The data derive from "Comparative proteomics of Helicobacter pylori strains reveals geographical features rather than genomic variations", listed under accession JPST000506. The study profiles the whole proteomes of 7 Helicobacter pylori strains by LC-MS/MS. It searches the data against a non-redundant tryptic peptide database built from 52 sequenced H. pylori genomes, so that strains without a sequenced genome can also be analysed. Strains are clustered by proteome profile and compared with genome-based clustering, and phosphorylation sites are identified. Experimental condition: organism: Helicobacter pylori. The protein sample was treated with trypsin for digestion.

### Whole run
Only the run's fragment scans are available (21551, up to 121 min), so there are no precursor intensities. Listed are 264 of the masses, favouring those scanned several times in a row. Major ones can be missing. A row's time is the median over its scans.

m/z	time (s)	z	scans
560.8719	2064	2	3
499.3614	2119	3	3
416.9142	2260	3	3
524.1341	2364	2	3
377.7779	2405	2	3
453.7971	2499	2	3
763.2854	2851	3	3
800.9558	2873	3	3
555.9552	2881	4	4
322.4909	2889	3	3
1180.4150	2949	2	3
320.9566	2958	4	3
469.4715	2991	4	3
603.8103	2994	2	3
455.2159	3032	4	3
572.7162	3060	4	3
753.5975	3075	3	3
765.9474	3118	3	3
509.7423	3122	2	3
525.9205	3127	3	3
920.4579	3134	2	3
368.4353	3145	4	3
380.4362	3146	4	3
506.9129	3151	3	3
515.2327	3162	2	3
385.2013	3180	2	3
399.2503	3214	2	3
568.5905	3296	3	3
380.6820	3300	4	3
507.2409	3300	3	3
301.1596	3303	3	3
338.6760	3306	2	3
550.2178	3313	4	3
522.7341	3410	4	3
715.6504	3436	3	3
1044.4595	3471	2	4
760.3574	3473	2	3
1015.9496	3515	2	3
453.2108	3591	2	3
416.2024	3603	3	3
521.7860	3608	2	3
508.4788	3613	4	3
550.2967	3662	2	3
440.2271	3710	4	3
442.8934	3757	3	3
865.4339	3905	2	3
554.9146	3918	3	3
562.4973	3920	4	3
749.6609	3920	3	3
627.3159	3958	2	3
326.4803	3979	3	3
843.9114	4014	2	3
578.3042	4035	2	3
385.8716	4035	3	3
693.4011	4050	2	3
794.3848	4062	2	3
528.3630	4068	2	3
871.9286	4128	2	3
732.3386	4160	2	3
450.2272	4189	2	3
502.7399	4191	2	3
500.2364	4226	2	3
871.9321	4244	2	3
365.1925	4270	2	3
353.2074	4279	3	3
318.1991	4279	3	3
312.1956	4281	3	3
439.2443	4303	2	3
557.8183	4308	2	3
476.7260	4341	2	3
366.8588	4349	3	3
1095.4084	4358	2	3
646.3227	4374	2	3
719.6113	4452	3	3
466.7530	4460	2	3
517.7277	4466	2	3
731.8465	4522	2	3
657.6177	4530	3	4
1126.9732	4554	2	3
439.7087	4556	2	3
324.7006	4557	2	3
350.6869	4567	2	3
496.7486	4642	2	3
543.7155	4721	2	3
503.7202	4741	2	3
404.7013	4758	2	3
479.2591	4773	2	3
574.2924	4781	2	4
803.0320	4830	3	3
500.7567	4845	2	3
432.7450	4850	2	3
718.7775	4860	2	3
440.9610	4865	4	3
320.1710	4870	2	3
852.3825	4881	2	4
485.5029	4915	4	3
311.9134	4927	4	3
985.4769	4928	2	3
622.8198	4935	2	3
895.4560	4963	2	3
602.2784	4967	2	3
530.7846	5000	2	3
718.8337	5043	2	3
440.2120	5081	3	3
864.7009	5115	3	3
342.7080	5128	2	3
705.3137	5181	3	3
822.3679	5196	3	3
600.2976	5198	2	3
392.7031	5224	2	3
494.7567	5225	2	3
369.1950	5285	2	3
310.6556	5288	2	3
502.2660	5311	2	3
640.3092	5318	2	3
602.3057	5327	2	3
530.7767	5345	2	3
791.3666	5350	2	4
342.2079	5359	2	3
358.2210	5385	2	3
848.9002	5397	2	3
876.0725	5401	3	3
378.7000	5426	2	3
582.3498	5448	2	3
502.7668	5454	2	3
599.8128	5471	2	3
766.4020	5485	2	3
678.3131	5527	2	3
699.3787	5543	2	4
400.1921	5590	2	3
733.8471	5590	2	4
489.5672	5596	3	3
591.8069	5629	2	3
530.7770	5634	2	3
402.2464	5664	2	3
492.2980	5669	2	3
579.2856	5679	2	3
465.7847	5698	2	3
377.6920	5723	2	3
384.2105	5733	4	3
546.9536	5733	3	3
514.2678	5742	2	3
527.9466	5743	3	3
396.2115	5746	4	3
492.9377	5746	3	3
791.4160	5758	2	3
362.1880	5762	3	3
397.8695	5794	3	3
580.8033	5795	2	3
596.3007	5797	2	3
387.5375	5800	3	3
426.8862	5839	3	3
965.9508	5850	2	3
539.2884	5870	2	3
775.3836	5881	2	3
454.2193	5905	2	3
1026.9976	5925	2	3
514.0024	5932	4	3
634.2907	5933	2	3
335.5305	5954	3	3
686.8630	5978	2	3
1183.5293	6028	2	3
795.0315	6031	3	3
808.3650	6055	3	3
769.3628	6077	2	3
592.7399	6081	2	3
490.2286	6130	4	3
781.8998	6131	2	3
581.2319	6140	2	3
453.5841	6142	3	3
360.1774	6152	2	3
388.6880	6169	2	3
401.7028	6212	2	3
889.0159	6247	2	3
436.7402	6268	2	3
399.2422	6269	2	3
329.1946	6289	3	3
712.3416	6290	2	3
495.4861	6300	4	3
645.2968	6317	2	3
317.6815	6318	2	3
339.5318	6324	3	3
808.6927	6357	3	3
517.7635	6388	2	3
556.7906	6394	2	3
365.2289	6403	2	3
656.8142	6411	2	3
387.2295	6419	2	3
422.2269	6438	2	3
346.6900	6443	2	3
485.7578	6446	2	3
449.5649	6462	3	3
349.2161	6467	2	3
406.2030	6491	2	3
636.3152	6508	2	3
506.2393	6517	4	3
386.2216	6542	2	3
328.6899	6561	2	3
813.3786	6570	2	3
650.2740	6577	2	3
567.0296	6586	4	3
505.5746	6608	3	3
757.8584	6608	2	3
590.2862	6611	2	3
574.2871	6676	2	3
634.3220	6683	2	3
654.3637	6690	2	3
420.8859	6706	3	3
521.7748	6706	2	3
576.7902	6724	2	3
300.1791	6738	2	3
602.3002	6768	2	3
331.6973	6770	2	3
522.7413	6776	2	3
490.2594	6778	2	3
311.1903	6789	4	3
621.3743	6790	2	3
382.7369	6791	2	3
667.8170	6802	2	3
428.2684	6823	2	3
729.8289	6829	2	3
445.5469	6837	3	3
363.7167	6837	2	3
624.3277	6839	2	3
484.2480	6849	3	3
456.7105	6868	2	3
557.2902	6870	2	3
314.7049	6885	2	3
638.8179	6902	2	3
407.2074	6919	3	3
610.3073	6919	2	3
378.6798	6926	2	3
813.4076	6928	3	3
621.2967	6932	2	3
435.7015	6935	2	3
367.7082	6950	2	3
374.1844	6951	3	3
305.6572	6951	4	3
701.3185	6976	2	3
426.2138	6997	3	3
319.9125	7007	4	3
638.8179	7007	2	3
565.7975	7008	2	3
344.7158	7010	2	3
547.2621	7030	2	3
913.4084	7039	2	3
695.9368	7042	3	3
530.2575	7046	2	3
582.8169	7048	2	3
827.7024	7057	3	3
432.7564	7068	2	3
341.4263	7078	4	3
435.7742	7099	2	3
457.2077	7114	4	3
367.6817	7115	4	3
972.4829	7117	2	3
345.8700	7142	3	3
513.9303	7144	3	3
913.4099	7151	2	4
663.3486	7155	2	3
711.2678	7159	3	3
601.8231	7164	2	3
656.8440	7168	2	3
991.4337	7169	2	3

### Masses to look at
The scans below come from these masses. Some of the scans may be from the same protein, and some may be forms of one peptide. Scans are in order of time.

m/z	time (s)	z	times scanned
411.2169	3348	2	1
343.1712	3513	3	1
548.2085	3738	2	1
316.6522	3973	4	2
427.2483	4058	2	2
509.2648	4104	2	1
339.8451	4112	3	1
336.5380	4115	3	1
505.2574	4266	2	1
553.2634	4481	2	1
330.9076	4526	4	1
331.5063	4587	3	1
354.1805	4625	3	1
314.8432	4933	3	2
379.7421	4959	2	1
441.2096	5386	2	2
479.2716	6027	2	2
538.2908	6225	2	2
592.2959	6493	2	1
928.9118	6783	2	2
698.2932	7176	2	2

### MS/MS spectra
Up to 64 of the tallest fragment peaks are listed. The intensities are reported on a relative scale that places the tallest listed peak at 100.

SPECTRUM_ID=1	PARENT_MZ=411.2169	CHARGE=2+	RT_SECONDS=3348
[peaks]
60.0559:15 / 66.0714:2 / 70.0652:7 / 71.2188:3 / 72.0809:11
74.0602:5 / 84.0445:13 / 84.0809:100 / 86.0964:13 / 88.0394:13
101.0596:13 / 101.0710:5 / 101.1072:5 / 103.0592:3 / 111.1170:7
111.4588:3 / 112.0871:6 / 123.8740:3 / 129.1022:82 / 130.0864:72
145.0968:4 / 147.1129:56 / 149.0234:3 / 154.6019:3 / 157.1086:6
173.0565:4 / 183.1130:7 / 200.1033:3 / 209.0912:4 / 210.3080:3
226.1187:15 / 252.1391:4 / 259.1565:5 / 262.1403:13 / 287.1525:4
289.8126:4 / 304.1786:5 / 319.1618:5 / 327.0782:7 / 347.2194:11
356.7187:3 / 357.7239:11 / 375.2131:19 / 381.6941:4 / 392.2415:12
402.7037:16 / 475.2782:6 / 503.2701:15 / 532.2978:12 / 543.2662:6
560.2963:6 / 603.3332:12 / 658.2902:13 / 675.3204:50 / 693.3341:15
Annotation:
mz,ion
84.0445,immonium Q-NH3
84.0809,immonium K-NH3
88.0394,immonium D
101.0710,immonium Q
101.1072,immonium K
112.0871,immonium R-NH3
129.1022,y1-H2O+
130.0864,y1-NH3+
147.1129,y1+
252.1391,b4++
262.1403,y2+
287.1525,b2-NH3+
304.1786,b2+
319.1618,y3+
347.2194,a3+
375.2131,b3+
402.7037,parent-NH3++
475.2782,a4+
503.2701,b4+
532.2978,a5+
543.2662,b5-NH3+
560.2963,b5+
658.2902,b6-NH3+
675.3204,b6+
Call: RFAQGDK
Match confidence: 0.98
Runners-up: none close

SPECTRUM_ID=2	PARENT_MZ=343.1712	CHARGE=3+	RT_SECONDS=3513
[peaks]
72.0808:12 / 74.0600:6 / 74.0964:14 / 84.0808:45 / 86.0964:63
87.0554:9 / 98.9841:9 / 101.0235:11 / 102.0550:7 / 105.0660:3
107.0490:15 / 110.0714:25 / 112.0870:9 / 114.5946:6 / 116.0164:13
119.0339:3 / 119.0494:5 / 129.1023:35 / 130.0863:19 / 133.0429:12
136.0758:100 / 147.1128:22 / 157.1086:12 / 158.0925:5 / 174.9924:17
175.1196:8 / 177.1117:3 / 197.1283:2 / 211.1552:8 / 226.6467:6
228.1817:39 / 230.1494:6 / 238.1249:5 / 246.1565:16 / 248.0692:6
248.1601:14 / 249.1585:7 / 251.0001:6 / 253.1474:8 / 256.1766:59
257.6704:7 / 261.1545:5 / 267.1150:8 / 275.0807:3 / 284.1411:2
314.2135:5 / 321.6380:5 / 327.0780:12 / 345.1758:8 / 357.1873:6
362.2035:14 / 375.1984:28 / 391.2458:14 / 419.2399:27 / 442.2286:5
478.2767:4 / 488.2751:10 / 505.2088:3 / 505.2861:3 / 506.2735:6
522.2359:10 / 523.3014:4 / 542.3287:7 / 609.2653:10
Annotation:
mz,ion
72.0808,immonium V
74.0600,y1++
84.0808,immonium K-NH3
87.0554,immonium N
112.0870,immonium R-NH3
129.1023,y1-H2O+
130.0863,y1-NH3+
133.0429,immonium C(cam)
136.0758,immonium Y
147.1128,y1+
228.1817,a2+
230.1494,y2-H2O+
248.0692,int(SC[Carbamidomethyl])
248.1601,y2+
256.1766,b2+
275.0807,int(C[Carbamidomethyl]N)
345.1758,y3-NH3+
362.2035,y3+
391.2458,a3+
419.2399,b3+
478.2767,a4+
505.2088,y4-NH3+
506.2735,b4+
522.2359,y4+
609.2653,y5+
Call: RVYSC[Carbamidomethyl]NTK
Match confidence: 0.99
Runners-up: none close

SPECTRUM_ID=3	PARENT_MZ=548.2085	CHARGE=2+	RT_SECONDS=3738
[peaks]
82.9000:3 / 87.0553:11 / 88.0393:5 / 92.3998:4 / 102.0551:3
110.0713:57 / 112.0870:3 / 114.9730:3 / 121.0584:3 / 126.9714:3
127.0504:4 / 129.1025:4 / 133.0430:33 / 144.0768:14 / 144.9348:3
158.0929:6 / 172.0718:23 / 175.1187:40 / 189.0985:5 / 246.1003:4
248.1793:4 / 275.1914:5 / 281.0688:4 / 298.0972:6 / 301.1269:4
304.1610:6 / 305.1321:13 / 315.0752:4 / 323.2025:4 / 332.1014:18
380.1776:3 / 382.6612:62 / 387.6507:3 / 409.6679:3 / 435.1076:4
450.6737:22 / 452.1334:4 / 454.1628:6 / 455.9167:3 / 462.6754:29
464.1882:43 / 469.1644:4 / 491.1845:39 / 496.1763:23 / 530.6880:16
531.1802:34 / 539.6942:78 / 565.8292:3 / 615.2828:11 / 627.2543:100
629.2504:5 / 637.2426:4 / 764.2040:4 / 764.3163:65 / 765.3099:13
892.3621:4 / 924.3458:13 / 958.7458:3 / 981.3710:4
Annotation:
mz,ion
87.0553,a1+
102.0551,immonium E
110.0713,immonium H
112.0870,immonium R-NH3
133.0430,immonium C(cam)
144.0768,a2+
158.0929,y1-NH3+
172.0718,b2+
175.1187,y1+
298.0972,int(C[Carbamidomethyl]H)
301.1269,int(HY)
304.1610,y2+
315.0752,b3-NH3+
332.1014,b3+
382.6612,y5++
452.1334,b4-NH3+
454.1628,y6-NH3++
462.6754,y6++
464.1882,y3+
469.1644,b4+
491.1845,y7++
539.6942,parent-NH3++
627.2543,y4+
764.3163,y5+
924.3458,y6+
981.3710,y7+
Call: NGC[Carbamidomethyl]HYC[Carbamidomethyl]ER
Match confidence: 0.99
Runners-up: none close

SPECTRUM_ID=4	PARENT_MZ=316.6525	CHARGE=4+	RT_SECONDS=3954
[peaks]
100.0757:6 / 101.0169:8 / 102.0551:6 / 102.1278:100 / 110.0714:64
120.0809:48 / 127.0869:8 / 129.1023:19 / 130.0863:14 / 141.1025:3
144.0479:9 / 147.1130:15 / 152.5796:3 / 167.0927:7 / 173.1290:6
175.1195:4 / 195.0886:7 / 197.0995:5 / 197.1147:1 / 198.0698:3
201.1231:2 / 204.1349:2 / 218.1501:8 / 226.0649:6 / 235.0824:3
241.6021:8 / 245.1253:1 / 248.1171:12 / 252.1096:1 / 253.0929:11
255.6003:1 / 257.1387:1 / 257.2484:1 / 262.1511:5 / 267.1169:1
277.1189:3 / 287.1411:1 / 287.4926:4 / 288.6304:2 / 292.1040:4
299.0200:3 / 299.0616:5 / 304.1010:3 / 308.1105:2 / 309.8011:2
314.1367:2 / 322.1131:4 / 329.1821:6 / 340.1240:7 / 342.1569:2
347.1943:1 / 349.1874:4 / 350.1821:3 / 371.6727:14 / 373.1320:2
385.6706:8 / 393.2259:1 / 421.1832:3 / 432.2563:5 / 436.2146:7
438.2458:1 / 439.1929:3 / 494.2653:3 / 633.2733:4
Annotation:
mz,ion
102.0551,immonium E
110.0714,immonium H
120.0809,immonium F
129.1023,y1-H2O+
130.0863,y1-NH3+
147.1130,y1+
167.0927,int(HG-CO)
195.0886,int(HG)
201.1231,y2-NH3+
218.1501,y2+
235.0824,b2-H2O+
253.0929,b2+
277.1189,int(FE)
288.6304,b5++
322.1131,b3-H2O+
329.1821,y3-H2O+
340.1240,b3+
342.1569,int(GHF)
347.1943,y3+
385.6706,b7++
421.1832,b4-H2O+
439.1929,b4+
494.2653,y4+
633.2733,b6+
Call: HDSVHGHFEAK
Match confidence: 0.99
Runners-up: none close

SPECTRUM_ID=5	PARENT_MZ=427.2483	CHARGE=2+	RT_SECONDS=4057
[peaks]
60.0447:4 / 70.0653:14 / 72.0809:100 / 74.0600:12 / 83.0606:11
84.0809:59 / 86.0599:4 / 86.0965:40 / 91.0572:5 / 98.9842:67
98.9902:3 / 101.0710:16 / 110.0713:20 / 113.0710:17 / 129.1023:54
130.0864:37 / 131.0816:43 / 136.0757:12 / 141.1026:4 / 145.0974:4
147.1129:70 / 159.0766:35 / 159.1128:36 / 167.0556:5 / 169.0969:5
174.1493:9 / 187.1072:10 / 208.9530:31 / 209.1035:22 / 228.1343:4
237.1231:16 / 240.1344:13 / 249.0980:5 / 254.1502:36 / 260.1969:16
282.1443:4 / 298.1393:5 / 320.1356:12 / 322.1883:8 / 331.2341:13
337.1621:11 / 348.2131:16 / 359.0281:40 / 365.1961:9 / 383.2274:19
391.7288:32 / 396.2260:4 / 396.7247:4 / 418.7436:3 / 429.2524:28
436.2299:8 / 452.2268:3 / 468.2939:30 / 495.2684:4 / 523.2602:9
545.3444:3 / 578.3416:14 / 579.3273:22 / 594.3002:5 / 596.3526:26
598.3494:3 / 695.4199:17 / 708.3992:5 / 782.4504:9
Annotation:
mz,ion
60.0447,immonium S
72.0809,immonium V
84.0809,immonium K-NH3
86.0965,immonium L/I
101.0710,immonium Q
110.0713,immonium H
129.1023,y1-H2O+
130.0864,y1-NH3+
131.0816,a2+
147.1129,y1+
159.0766,b2+
159.1128,int(SV-CO)
169.0969,int(SV-H2O)
187.1072,int(SV)
209.1035,int(HA)
228.1343,int(VQ)
240.1344,b3-H2O+
260.1969,y2+
322.1883,int(HAL)
331.2341,y3+
337.1621,int(QHA)
348.2131,y6++
365.1961,int(VQH)
391.7288,y7++
436.2299,int(VQHA)
452.2268,int(SVQH)
468.2939,y4+
495.2684,a5+
523.2602,b5+
579.3273,y5-NH3+
594.3002,b6+
596.3526,y5+
695.4199,y6+
782.4504,y7+
Call: ASVQHALK
Match confidence: 0.99
Runners-up: none close

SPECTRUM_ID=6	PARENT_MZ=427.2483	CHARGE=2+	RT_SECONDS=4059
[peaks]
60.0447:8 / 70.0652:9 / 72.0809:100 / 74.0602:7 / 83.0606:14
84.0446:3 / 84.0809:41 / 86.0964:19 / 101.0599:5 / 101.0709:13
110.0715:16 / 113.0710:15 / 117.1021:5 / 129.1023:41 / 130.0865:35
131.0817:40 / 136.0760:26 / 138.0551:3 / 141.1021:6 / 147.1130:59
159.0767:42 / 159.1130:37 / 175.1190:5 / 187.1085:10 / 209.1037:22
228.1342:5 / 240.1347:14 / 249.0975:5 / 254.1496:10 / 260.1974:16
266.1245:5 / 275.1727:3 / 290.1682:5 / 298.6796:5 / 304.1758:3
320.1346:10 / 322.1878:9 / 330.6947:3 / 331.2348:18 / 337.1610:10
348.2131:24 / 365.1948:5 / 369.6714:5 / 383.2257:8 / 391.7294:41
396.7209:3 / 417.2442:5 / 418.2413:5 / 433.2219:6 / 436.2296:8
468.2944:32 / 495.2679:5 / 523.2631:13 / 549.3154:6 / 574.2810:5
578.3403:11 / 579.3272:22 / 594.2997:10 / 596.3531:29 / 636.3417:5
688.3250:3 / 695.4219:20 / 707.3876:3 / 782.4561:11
The same precursor as scan 5 and at about the same time. Recurring here: that scan's y2+, y3+, y4+, y5+, y6+, y6++, y7+ and y7++.
Annotation:
mz,ion
60.0447,immonium S
72.0809,immonium V
84.0446,immonium Q-NH3
84.0809,immonium K-NH3
86.0964,immonium L/I
101.0709,immonium Q
110.0715,immonium H
129.1023,y1-H2O+
130.0865,y1-NH3+
131.0817,a2+
147.1130,y1+
159.0767,b2+
159.1130,int(SV-CO)
187.1085,int(SV)
209.1037,int(HA)
228.1342,int(VQ)
240.1347,b3-H2O+
260.1974,y2+
266.1245,int(QH)
290.1682,y5-NH3++
298.6796,y5++
322.1878,int(HAL)
331.2348,y3+
337.1610,int(QHA)
348.2131,y6++
365.1948,int(VQH)
391.7294,y7++
418.2413,parent-H2O++
436.2296,int(VQHA)
468.2944,y4+
495.2679,a5+
523.2631,b5+
579.3272,y5-NH3+
594.2997,b6+
596.3531,y5+
695.4219,y6+
707.3876,b7+
782.4561,y7+
Call: ASVQHALK
Match confidence: 0.99
Runners-up: none close

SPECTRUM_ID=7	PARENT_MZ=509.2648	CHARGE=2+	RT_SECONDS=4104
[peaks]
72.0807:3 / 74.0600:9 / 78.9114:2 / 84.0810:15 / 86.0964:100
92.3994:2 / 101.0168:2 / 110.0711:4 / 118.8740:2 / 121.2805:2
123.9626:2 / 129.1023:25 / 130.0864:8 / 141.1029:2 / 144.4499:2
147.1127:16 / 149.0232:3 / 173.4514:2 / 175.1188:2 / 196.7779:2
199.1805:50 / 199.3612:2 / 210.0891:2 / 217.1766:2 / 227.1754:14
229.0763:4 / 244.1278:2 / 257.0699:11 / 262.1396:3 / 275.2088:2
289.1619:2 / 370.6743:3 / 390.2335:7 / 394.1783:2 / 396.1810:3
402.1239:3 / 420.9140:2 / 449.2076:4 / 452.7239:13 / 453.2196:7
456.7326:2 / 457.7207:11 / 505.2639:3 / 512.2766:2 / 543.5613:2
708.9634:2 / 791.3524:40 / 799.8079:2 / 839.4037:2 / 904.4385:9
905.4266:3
Annotation:
mz,ion
84.0810,immonium K-NH3
86.0964,immonium L/I
129.1023,y1-H2O+
130.0864,y1-NH3+
147.1127,y1+
199.1805,a2+
227.1754,b2+
244.1278,y2-H2O+
262.1396,y2+
390.2335,y3+
396.1810,y7++
402.1239,int(GNDD)
452.7239,y8++
505.2639,y4+
791.3524,y7+
904.4385,y8+
Call: ILGNDDKDK
Match confidence: 0.99
Runners-up: none close

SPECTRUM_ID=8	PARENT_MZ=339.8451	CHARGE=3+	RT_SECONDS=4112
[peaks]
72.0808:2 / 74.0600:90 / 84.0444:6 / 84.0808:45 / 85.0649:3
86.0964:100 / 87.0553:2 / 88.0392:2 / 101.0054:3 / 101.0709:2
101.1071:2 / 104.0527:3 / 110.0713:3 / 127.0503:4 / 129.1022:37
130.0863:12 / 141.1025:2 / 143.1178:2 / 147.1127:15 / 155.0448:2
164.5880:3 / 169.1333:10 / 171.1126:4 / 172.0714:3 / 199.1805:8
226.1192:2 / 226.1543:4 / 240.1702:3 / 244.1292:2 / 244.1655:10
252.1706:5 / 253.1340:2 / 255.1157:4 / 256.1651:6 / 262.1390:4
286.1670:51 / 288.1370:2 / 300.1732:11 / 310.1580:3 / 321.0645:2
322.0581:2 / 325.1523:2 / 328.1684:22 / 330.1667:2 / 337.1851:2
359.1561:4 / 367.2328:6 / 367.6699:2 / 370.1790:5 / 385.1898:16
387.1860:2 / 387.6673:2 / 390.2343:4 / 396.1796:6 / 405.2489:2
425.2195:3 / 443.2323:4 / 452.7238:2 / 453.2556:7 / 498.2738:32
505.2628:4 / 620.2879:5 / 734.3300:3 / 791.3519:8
The same neutral mass as scan 7, in a different charge state and at about the same time. The peaks in common include that scan's y1+, y2+, y3+, y4+, y7+, y7++ and y8++.
Annotation:
mz,ion
74.0600,y1++
84.0808,immonium K-NH3
86.0964,immonium L/I
87.0553,immonium N
88.0392,immonium D
101.1071,immonium K
129.1022,y1-H2O+
130.0863,y1-NH3+
143.1178,int(LG-CO)
147.1127,y1+
171.1126,int(LG)
172.0714,int(GN)
199.1805,a2+
244.1292,y2-H2O+
253.1340,y4++
262.1390,y2+
359.1561,y6-NH3++
367.6699,y6++
387.6673,y7-NH3++
390.2343,y3+
396.1796,y7++
452.7238,y8++
505.2628,y4+
620.2879,y5+
734.3300,y6+
791.3519,y7+
Call: ILGNDDKDK
Match confidence: 0.99
Runners-up: none close

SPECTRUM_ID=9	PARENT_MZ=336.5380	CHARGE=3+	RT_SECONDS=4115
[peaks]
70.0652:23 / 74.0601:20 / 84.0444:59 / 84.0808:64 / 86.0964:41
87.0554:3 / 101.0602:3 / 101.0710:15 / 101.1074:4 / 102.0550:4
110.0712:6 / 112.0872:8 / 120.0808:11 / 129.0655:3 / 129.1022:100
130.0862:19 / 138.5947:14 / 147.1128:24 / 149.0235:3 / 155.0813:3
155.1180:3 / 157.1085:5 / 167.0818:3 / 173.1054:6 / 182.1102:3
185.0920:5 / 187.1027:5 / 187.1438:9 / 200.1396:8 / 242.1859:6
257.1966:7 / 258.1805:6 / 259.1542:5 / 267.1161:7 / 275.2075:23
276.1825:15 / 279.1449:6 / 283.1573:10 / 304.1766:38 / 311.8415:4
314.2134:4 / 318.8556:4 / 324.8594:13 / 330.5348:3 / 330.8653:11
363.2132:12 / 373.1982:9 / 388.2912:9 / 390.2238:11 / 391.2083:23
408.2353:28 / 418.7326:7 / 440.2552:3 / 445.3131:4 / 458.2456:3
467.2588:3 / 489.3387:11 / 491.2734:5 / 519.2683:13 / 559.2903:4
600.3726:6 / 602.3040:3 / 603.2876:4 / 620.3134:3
Annotation:
mz,ion
74.0601,y1++
84.0444,immonium Q-NH3
84.0808,immonium K-NH3
86.0964,immonium L/I
101.0710,immonium Q
101.1074,immonium K
112.0872,immonium R-NH3
120.0808,immonium F
129.1022,y1-H2O+
130.0862,y1-NH3+
147.1128,y1+
187.1027,b3-H2O++
257.1966,y2-H2O+
258.1805,y2-NH3+
275.2075,y2+
276.1825,a2+
304.1766,b2+
330.5348,parent-H2O+++
330.8653,parent-NH3+++
363.2132,a3+
373.1982,b3-H2O+
388.2912,y3+
391.2083,b3+
489.3387,y4+
491.2734,a4+
519.2683,b4+
600.3726,y5-NH3+
602.3040,b5-H2O+
603.2876,b5-NH3+
620.3134,b5+
Call: RFSQTIKK
Match confidence: 0.99
Runners-up: none close

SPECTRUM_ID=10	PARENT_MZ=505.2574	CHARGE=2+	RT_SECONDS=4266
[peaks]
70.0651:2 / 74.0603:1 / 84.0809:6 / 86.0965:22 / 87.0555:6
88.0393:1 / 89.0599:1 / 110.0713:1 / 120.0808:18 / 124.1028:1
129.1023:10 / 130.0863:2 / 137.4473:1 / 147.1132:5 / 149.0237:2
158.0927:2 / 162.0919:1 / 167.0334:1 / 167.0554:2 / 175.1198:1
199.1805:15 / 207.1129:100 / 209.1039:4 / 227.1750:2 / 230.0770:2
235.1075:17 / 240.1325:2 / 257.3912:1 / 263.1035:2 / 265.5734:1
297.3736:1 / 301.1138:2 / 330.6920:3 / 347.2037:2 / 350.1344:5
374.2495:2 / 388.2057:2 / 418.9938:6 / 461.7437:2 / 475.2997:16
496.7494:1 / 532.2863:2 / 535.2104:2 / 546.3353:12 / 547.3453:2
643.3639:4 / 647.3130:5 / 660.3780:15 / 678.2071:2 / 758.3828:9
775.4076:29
Annotation:
mz,ion
74.0603,immonium T
84.0809,immonium K-NH3
87.0555,immonium N
88.0393,immonium D
120.0808,immonium F
129.1023,y1-H2O+
130.0863,y1-NH3+
147.1132,y1+
207.1129,a2+
230.0770,int(DN)
235.1075,b2+
263.1035,int(FD)
301.1138,int(DNA)
330.6920,y6++
350.1344,b3+
374.2495,y3+
388.2057,y7++
461.7437,y8++
475.2997,y4+
496.7494,parent-NH3++
535.2104,b5+
546.3353,y5+
660.3780,y6+
758.3828,y7-NH3+
775.4076,y7+
Call: SFDNATARK
Match confidence: 0.99
Runners-up: none close

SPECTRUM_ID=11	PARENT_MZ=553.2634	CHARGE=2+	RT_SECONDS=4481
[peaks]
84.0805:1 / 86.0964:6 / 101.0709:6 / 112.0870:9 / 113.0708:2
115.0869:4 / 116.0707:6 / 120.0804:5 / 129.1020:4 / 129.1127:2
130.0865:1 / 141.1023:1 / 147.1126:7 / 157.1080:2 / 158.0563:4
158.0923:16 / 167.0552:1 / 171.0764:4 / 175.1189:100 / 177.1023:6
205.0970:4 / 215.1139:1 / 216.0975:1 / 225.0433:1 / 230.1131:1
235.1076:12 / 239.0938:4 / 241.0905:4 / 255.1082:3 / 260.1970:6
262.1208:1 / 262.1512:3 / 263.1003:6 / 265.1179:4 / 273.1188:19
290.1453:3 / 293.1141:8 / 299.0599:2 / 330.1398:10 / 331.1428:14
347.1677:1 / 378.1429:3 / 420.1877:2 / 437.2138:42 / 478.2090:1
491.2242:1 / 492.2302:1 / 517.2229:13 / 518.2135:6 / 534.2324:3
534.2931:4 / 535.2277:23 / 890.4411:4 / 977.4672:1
Annotation:
mz,ion
86.0964,immonium L/I
101.0709,a1+
112.0870,immonium R-NH3
129.1127,immonium R
157.1080,y1-H2O+
158.0923,y1-NH3+
175.1189,y1+
216.0975,b2+
255.1082,b3-H2O+
262.1512,y2+
273.1188,b3+
330.1398,b4+
890.4411,y10+
977.4672,y11+
Call: [Carbamidomethyl]-ASGGSGIAADSR
Match confidence: 0.90
Runners-up: none close

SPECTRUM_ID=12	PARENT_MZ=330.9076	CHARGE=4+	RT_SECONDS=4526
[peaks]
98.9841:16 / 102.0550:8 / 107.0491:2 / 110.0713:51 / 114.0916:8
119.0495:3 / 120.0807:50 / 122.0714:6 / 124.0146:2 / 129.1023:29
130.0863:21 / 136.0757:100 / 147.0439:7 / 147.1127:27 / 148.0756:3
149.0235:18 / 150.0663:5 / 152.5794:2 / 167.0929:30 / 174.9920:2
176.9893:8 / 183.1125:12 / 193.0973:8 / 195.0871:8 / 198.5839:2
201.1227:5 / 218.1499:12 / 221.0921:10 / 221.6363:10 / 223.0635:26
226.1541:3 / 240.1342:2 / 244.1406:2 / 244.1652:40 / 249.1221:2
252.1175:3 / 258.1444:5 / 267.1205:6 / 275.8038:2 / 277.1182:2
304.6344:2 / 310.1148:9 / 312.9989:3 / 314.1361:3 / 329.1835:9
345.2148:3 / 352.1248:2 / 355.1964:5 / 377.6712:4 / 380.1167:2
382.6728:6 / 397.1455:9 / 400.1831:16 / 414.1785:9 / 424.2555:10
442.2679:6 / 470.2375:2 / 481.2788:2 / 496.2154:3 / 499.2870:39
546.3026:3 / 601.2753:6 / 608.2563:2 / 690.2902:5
Annotation:
mz,ion
102.0550,immonium E
110.0713,immonium H
120.0807,immonium F
129.1023,y1-H2O+
130.0863,y1-NH3+
147.1127,y1+
167.0929,a1+
201.1227,y2-NH3+
218.1499,y2+
275.8038,y7+++
310.1148,b2+
329.1835,y3-H2O+
397.1455,b3+
414.1785,b7++
496.2154,b4+
690.2902,b6+
Call: H[Carbamidomethyl]DSVHGHFEAK
Match confidence: 0.45
Runners-up: [Carbamidomethyl]-HDSVHGHFEAK, probability 0.40
Localization is not certain.

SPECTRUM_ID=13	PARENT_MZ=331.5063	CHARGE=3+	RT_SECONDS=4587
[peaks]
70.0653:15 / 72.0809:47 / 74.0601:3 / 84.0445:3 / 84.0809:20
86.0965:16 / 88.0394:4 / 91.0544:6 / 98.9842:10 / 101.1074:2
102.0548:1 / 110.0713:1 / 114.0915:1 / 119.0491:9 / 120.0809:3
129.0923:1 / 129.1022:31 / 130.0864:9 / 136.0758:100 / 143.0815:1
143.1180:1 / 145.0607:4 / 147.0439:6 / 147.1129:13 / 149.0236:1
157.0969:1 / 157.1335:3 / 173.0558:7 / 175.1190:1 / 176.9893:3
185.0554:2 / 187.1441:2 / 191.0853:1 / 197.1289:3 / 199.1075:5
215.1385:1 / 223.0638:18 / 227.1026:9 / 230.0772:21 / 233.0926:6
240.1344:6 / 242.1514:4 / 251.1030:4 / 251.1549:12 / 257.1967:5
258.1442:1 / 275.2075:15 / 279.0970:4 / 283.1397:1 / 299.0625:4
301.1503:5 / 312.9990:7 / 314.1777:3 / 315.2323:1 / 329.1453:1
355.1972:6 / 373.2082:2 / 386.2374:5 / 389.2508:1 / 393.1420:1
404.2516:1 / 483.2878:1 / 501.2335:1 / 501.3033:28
Annotation:
mz,ion
70.0653,immonium P
72.0809,immonium V
74.0601,y1++
84.0445,immonium E-H2O
84.0809,immonium K-NH3
88.0394,immonium D
101.1074,immonium K
102.0548,immonium E
129.1022,y1-H2O+
130.0864,y1-NH3+
136.0758,immonium Y
145.0607,int(DG-CO)
147.1129,y1+
157.0969,int(GV)
173.0558,int(DG)
197.1289,int(VP)
199.1075,int(PE-CO)
227.1026,int(PE)
230.0772,int(DGG)
240.1344,int(EK-H2O)
242.1514,y4-H2O++
251.1030,a2+
251.1549,y4++
257.1967,y2-H2O+
258.1442,int(EK)
275.2075,y2+
279.0970,b2+
329.1453,int(DGGV)
355.1972,int(PEK)
386.2374,y3-H2O+
393.1420,b4+
404.2516,y3+
483.2878,y4-H2O+
501.3033,y4+
Call: YDGGVPEKK
Match confidence: 0.99
Runners-up: none close

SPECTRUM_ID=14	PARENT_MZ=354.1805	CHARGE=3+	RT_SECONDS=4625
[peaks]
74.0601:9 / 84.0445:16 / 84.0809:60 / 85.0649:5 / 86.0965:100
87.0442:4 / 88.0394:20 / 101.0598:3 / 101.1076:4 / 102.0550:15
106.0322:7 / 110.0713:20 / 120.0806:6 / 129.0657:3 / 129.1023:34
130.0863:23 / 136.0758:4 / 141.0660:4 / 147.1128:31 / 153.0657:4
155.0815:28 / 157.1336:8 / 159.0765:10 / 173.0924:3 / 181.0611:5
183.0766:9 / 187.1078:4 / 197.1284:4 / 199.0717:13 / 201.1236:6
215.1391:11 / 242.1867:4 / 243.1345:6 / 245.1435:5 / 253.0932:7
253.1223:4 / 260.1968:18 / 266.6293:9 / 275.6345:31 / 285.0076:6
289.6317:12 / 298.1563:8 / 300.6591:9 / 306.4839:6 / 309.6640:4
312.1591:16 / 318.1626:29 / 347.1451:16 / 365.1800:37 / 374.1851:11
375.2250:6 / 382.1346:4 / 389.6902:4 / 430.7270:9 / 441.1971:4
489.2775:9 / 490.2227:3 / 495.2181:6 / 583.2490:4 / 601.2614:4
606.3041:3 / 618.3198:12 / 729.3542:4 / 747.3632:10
Annotation:
mz,ion
74.0601,y1++
84.0445,immonium E-H2O
84.0809,immonium K-NH3
86.0965,immonium L/I
101.1076,immonium K
102.0550,a1+
129.1023,y1-H2O+
130.0863,y1-NH3+
147.1128,y1+
173.0924,a2+
183.0766,b2-H2O+
245.1435,y4++
300.6591,y5-H2O++
309.6640,y5++
365.1800,y6-H2O++
374.1851,y6++
430.7270,y7++
489.2775,y4+
618.3198,y5+
729.3542,y6-H2O+
747.3632,y6+
Call: EALEEARN[Deamidated]K
Match confidence: 0.98
Runners-up: none close

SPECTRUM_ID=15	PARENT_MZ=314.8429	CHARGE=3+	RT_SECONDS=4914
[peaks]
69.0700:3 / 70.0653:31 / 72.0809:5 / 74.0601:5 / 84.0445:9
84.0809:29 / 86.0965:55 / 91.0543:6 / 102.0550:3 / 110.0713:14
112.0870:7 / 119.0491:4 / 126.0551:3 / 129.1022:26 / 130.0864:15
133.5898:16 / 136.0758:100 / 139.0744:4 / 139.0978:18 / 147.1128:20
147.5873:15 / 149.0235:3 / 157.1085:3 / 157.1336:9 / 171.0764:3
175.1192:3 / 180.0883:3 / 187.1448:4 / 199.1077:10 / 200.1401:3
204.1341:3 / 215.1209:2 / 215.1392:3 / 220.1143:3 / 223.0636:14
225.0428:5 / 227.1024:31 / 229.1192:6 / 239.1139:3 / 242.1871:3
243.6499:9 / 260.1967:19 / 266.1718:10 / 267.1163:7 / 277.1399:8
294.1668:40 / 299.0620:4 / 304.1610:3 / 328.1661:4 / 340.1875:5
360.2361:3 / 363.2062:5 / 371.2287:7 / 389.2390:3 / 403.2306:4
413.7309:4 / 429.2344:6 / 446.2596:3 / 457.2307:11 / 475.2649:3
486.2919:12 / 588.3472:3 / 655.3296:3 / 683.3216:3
Annotation:
mz,ion
70.0653,immonium P
74.0601,y1++
84.0445,immonium E-H2O
84.0809,immonium K-NH3
86.0965,immonium L/I
102.0550,immonium E
110.0713,immonium H
112.0870,immonium R-NH3
129.1022,y1-H2O+
130.0864,y1-NH3+
136.0758,immonium Y
139.0744,b2-NH3++
147.1128,y1+
147.5873,b2++
199.1077,int(PE-CO)
220.1143,b3-H2O++
227.1024,int(PE)
229.1192,b3++
242.1871,y2-H2O+
243.6499,y4++
260.1967,y2+
266.1718,a2+
277.1399,b2-NH3+
294.1668,b2+
340.1875,int(PEI)
371.2287,y3-H2O+
389.2390,y3+
429.2344,a3+
457.2307,b3+
486.2919,y4+
655.3296,a5+
683.3216,b5+
Call: RHYPEIK
Match confidence: 0.98
Runners-up: none close

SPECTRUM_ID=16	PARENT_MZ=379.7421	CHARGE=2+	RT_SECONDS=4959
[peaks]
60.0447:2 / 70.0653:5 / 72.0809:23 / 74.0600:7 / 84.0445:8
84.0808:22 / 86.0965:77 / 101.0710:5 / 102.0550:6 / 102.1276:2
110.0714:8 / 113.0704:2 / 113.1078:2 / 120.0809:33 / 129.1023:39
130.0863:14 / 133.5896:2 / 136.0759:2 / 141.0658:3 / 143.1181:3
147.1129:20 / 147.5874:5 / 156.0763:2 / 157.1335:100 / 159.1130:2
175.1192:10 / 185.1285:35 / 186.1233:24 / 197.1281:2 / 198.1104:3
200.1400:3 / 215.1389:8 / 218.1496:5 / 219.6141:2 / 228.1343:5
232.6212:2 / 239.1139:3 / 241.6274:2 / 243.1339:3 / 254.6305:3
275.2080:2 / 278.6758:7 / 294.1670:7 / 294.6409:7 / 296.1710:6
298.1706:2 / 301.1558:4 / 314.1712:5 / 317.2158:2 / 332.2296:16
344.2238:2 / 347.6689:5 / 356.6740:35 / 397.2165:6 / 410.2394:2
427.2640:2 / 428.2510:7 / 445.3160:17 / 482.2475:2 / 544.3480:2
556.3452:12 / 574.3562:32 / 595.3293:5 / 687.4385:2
Annotation:
mz,ion
84.0445,immonium E-H2O
84.0808,immonium K-NH3
86.0965,immonium L/I
102.0550,immonium E
129.1023,y1-H2O+
130.0863,y1-NH3+
147.1129,y1+
157.1335,a2+
185.1285,b2+
186.1233,int(GK)
215.1389,int(LE-CO)
243.1339,int(LE)
275.2080,y2+
278.6758,y5-H2O++
314.1712,b3+
332.2296,y3+
344.2238,y6++
428.2510,int(EIGK)
445.3160,y4+
556.3452,y5-H2O+
574.3562,y5+
687.4385,y6+
Call: ALEIGKK
Match confidence: 0.98
Runners-up: none close

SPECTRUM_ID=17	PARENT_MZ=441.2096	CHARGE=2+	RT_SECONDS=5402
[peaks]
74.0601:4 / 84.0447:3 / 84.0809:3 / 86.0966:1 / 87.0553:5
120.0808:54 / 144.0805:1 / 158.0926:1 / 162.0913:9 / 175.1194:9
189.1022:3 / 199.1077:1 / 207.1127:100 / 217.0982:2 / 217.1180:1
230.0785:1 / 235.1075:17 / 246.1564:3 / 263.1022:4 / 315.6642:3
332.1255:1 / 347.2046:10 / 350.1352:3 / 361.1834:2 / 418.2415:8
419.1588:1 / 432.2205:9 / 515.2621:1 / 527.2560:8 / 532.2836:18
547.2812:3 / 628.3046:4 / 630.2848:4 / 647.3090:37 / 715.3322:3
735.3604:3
Relative to scan 10, the neutral mass is about 128.10 Da lighter. Shared peaks include that scan's b2+ and b3+. Shifted by that mass: scan 10's y3+ to 246.1564 (y2+ here), y4+ to 347.2046 (y3+ here), y5+ to 418.2415 (y4+ here), y6+ to 532.2836 (y5+ here), y7+ to 647.3090 (y6+ here).
Annotation:
mz,ion
74.0601,immonium T
87.0553,immonium N
120.0808,immonium F
158.0926,y1-NH3+
175.1194,y1+
207.1127,a2+
217.0982,b2-H2O+
230.0785,int(DN)
235.1075,b2+
246.1564,y2+
263.1022,int(FD)
332.1255,b3-H2O+
347.2046,y3+
350.1352,b3+
418.2415,y4+
515.2621,y5-NH3+
532.2836,y5+
630.2848,y6-NH3+
647.3090,y6+
Call: SFDNATAR
Match confidence: 0.99
Runners-up: none close

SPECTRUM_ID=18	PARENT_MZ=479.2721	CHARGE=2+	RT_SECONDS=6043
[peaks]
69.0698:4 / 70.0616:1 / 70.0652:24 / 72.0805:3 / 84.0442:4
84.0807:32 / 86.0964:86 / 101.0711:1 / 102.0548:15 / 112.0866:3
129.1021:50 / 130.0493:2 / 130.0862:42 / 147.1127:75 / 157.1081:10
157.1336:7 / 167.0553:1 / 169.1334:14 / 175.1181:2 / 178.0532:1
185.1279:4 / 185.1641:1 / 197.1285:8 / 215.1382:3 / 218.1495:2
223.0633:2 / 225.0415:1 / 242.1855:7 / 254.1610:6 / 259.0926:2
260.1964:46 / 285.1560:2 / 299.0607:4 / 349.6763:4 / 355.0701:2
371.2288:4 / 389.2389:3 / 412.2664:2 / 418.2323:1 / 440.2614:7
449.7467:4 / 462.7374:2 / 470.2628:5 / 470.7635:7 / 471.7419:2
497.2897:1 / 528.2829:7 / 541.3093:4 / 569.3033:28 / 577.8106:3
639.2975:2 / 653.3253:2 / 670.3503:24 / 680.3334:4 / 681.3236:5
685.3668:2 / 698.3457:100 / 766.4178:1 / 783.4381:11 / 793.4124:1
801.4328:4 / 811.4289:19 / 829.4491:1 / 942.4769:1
Annotation:
mz,ion
70.0652,immonium P
72.0805,immonium V
84.0442,immonium E-H2O
84.0807,immonium K-NH3
86.0964,immonium L/I
102.0548,immonium E
112.0866,immonium R-NH3
129.1021,y1-H2O+
130.0862,y1-NH3+
147.1127,y1+
242.1855,y2-H2O+
254.1610,b2+
259.0926,int(EE)
260.1964,y2+
285.1560,b5++
349.6763,b6++
371.2288,y3-H2O+
389.2389,y3+
412.2664,a4+
440.2614,b4+
470.2628,parent-H2O++
541.3093,a5+
569.3033,b5+
670.3503,a6+
680.3334,b6-H2O+
681.3236,b6-NH3+
698.3457,b6+
783.4381,a7+
793.4124,b7-H2O+
801.4328,y7+
811.4289,b7+
Call: RPSVEEIK
Match confidence: 0.99
Runners-up: none close

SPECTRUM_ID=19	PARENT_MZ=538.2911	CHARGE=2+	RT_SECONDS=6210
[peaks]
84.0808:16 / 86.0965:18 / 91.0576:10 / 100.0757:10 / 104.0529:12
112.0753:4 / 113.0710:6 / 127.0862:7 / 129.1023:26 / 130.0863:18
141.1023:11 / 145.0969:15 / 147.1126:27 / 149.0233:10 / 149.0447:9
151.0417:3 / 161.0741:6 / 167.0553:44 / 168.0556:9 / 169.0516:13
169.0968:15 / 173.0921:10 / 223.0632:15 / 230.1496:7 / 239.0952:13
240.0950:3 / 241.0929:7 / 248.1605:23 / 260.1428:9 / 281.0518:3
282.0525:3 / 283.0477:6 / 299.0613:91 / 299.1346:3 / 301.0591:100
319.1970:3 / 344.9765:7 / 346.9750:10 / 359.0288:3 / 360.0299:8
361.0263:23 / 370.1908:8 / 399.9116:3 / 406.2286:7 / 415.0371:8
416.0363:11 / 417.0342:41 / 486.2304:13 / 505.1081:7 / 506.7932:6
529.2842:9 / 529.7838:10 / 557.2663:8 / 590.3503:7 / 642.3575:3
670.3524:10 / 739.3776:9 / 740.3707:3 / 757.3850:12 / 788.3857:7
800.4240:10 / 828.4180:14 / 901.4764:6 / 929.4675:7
Annotation: none
Call: no peptide assigned

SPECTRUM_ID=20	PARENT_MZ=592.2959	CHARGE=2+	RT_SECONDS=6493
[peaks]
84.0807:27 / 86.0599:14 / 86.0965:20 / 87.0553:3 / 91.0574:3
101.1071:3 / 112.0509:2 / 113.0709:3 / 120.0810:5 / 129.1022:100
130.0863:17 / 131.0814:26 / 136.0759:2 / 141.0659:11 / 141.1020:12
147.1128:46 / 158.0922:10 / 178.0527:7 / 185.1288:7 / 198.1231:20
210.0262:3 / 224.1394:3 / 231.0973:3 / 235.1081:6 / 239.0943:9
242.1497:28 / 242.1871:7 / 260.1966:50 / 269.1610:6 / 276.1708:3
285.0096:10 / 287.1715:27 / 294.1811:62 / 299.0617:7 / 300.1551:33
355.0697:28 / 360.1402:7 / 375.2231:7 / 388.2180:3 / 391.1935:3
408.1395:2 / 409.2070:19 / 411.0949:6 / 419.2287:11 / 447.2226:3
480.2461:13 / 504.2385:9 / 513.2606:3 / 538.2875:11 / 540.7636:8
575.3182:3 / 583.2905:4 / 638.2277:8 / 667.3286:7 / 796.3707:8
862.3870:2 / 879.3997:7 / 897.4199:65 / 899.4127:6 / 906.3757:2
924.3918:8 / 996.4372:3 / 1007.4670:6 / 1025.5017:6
Annotation:
mz,ion
84.0807,immonium K-NH3
86.0965,immonium L/I
101.1071,immonium K
129.1022,y1-H2O+
130.0863,y1-NH3+
131.0814,a1+
136.0759,immonium Y
147.1128,y1+
242.1871,y2-H2O+
260.1966,y2+
269.1610,b2-H2O+
287.1715,b2+
360.1402,int(TEE)
375.2231,y3+
388.2180,b3+
408.1395,int(EYD)
513.2606,y8++
538.2875,y4+
583.2905,parent-H2O++
667.3286,y5+
796.3707,y6+
879.3997,y7-H2O+
897.4199,y7+
906.3757,b7-H2O+
924.3918,b7+
Call: [Carbamidomethyl]-TKTEEYDLK
Match confidence: 0.85
Runners-up: none close

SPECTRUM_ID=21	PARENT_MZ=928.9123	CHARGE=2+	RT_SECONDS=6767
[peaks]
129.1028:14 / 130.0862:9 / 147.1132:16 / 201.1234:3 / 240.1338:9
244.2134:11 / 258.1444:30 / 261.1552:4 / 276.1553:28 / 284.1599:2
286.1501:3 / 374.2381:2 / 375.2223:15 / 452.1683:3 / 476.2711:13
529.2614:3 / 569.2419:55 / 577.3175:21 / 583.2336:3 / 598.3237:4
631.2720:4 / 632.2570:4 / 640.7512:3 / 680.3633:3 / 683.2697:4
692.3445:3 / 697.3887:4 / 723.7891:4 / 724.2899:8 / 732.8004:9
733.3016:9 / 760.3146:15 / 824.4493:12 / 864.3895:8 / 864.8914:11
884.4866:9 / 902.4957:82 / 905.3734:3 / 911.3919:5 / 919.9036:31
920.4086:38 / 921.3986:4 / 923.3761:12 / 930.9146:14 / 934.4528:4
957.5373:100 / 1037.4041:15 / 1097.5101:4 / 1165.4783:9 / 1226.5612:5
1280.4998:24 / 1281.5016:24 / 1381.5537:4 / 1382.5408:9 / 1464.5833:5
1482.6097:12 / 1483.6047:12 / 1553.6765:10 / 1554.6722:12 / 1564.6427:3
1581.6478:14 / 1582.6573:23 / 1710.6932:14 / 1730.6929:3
Annotation:
mz,ion
129.1028,y1-H2O+
130.0862,y1-NH3+
147.1132,y1+
201.1234,int(TV)
258.1444,y2-H2O+
276.1553,y2+
286.1501,b2+
375.2223,y3+
476.2711,y4+
577.3175,y5+
583.2336,b9++
631.2720,b5+
640.7512,b10++
692.3445,y6+
732.8004,b12-H2O++
733.3016,b12-NH3++
760.3146,b6+
864.3895,y14++
864.8914,y14++ iso1
905.3734,b7-H2O+
919.9036,parent-H2O++
920.4086,parent-NH3++
923.3761,b7+
934.4528,y8+
1037.4041,b8+
1097.5101,y9+
1165.4783,b9+
1226.5612,y10+
1280.4998,b10+
1281.5016,b10+ iso1
1381.5537,b11+
1464.5833,b12-H2O+
1482.6097,b12+
1483.6047,b12+ iso1
1553.6765,y13-H2O+
1554.6722,y13-NH3+
1564.6427,b13-NH3+
1581.6478,b13+
1582.6573,b13+ iso1
1710.6932,b14+
Call: ERESEEYNQDTTVEK
Match confidence: 0.99
Runners-up: none close

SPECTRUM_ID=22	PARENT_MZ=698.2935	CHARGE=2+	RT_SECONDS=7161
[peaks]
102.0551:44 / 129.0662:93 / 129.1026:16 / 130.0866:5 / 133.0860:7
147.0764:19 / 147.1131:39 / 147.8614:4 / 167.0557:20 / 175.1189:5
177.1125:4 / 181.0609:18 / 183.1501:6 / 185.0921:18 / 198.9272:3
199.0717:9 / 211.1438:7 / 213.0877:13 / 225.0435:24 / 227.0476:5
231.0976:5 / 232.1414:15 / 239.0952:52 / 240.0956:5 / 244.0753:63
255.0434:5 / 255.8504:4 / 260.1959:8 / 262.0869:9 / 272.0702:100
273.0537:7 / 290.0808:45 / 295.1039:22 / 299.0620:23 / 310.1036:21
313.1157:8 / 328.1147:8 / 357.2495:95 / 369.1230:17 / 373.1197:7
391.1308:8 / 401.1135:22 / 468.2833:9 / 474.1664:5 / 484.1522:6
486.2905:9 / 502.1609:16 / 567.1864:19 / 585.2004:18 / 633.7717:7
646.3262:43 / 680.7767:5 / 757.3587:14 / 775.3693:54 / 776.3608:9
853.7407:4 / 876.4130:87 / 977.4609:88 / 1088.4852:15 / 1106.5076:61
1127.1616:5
Annotation:
mz,ion
102.0551,a1+
129.1026,y1-H2O+
130.0866,y1-NH3+
147.1131,y1+
183.1501,int(PI-CO)
211.1438,int(PI)
213.0877,int(ET-H2O)
231.0976,int(ET)
260.1959,y2+
262.0869,a2+
272.0702,b2-H2O+
290.0808,b2+
357.2495,y3+
391.1308,a3+
401.1135,b3-H2O+
468.2833,y4-H2O+
486.2905,y4+
502.1609,b4-H2O+
633.7717,y10++
646.3262,y5+
757.3587,y6-H2O+
775.3693,y6+
876.4130,y7+
977.4609,y8+
1088.4852,y9-H2O+
1106.5076,y9+
Call: EC[Carbamidomethyl]ETTEC[Carbamidomethyl]EPIK
Match confidence: 0.99
Runners-up: none close

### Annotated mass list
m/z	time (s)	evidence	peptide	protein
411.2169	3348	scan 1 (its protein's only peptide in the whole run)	RFAQGDK	pfeS (rests on one peptide)
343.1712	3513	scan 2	RVYSC[Carbamidomethyl]NTK	NADH-quinone oxidoreductase subunit G (A0A7K1P0K7)
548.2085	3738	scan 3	NGC[Carbamidomethyl]HYC[Carbamidomethyl]ER	Thioredoxin fold domain-containing protein (A0ABD7CDU5)
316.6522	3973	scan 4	HDSVHGHFEAK	gap
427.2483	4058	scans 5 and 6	ASVQHALK	a variant or close relative of gap
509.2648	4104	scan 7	ILGNDDKDK	topA
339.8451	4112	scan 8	ILGNDDKDK	topA
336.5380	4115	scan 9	RFSQTIKK	ispDF
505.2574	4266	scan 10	SFDNATARK	Chemotaxis protein (A0A1Q9JC32)
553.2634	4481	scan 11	[Carbamidomethyl]-ASGGSGIAADSR	lpoB
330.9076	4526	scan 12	H[Carbamidomethyl]DSVHGHFEAK (site uncertain)	gap
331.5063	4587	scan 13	YDGGVPEKK	Chemotaxis protein (A0A1Q9JC32)
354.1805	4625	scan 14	EALEEARN[Deamidated]K	topA
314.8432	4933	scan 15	RHYPEIK	ispDF
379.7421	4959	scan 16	ALEIGKK	Disulfide bond formation protein B (A0ABD7CBW6)
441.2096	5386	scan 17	SFDNATAR	Chemotaxis protein (A0A1Q9JC32)
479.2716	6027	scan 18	RPSVEEIK	NADH-quinone oxidoreductase subunit G (A0A7K1P0K7)
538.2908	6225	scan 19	no label	-
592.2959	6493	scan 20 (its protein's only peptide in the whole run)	[Carbamidomethyl]-TKTEEYDLK	Tellurite resistance TerB family protein (A0A1A9HA90) (rests on one peptide)
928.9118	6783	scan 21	ERESEEYNQDTTVEK	lpoB
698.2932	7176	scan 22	EC[Carbamidomethyl]ETTEC[Carbamidomethyl]EPIK	NADH-quinone oxidoreductase subunit G (A0A7K1P0K7)

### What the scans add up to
- Scans 2, 18 and 22: 3 peptides of NADH-quinone oxidoreductase subunit G (F7218_03820, A0A7K1P0K7). These scans cover residues 56-63, 354-361 and 729-739 of its 844 residues.
- Scans 4, 5, 6 and 12: 2 peptides of Type I glyceraldehyde-3-phosphate dehydrogenase (gap, A0A7K1NZP3) or of its close relatives.
- Scans 7, 8 and 14: 2 peptides of DNA topoisomerase 1 (topA, A0A7K1NZI5). These scans cover residues 308-316 and 417-425 of its 736 residues.
- Scans 9 and 15: 2 peptides of Bifunctional enzyme IspD/IspF (ispDF, O25664). These scans cover residues 48-55 and 96-102 of its 406 residues.
- Scans 10, 13 and 17: 3 peptides of Chemotaxis protein (BIZ48_07275, A0A1Q9JC32). These scans cover residues 77-85 and 159-167 of its 565 residues.
- Scans 11 and 21: 2 peptides of Penicillin-binding protein activator LpoB (lpoB, A0AB37UYN0). These scans cover residues 115-126 and 134-148 of its 210 residues.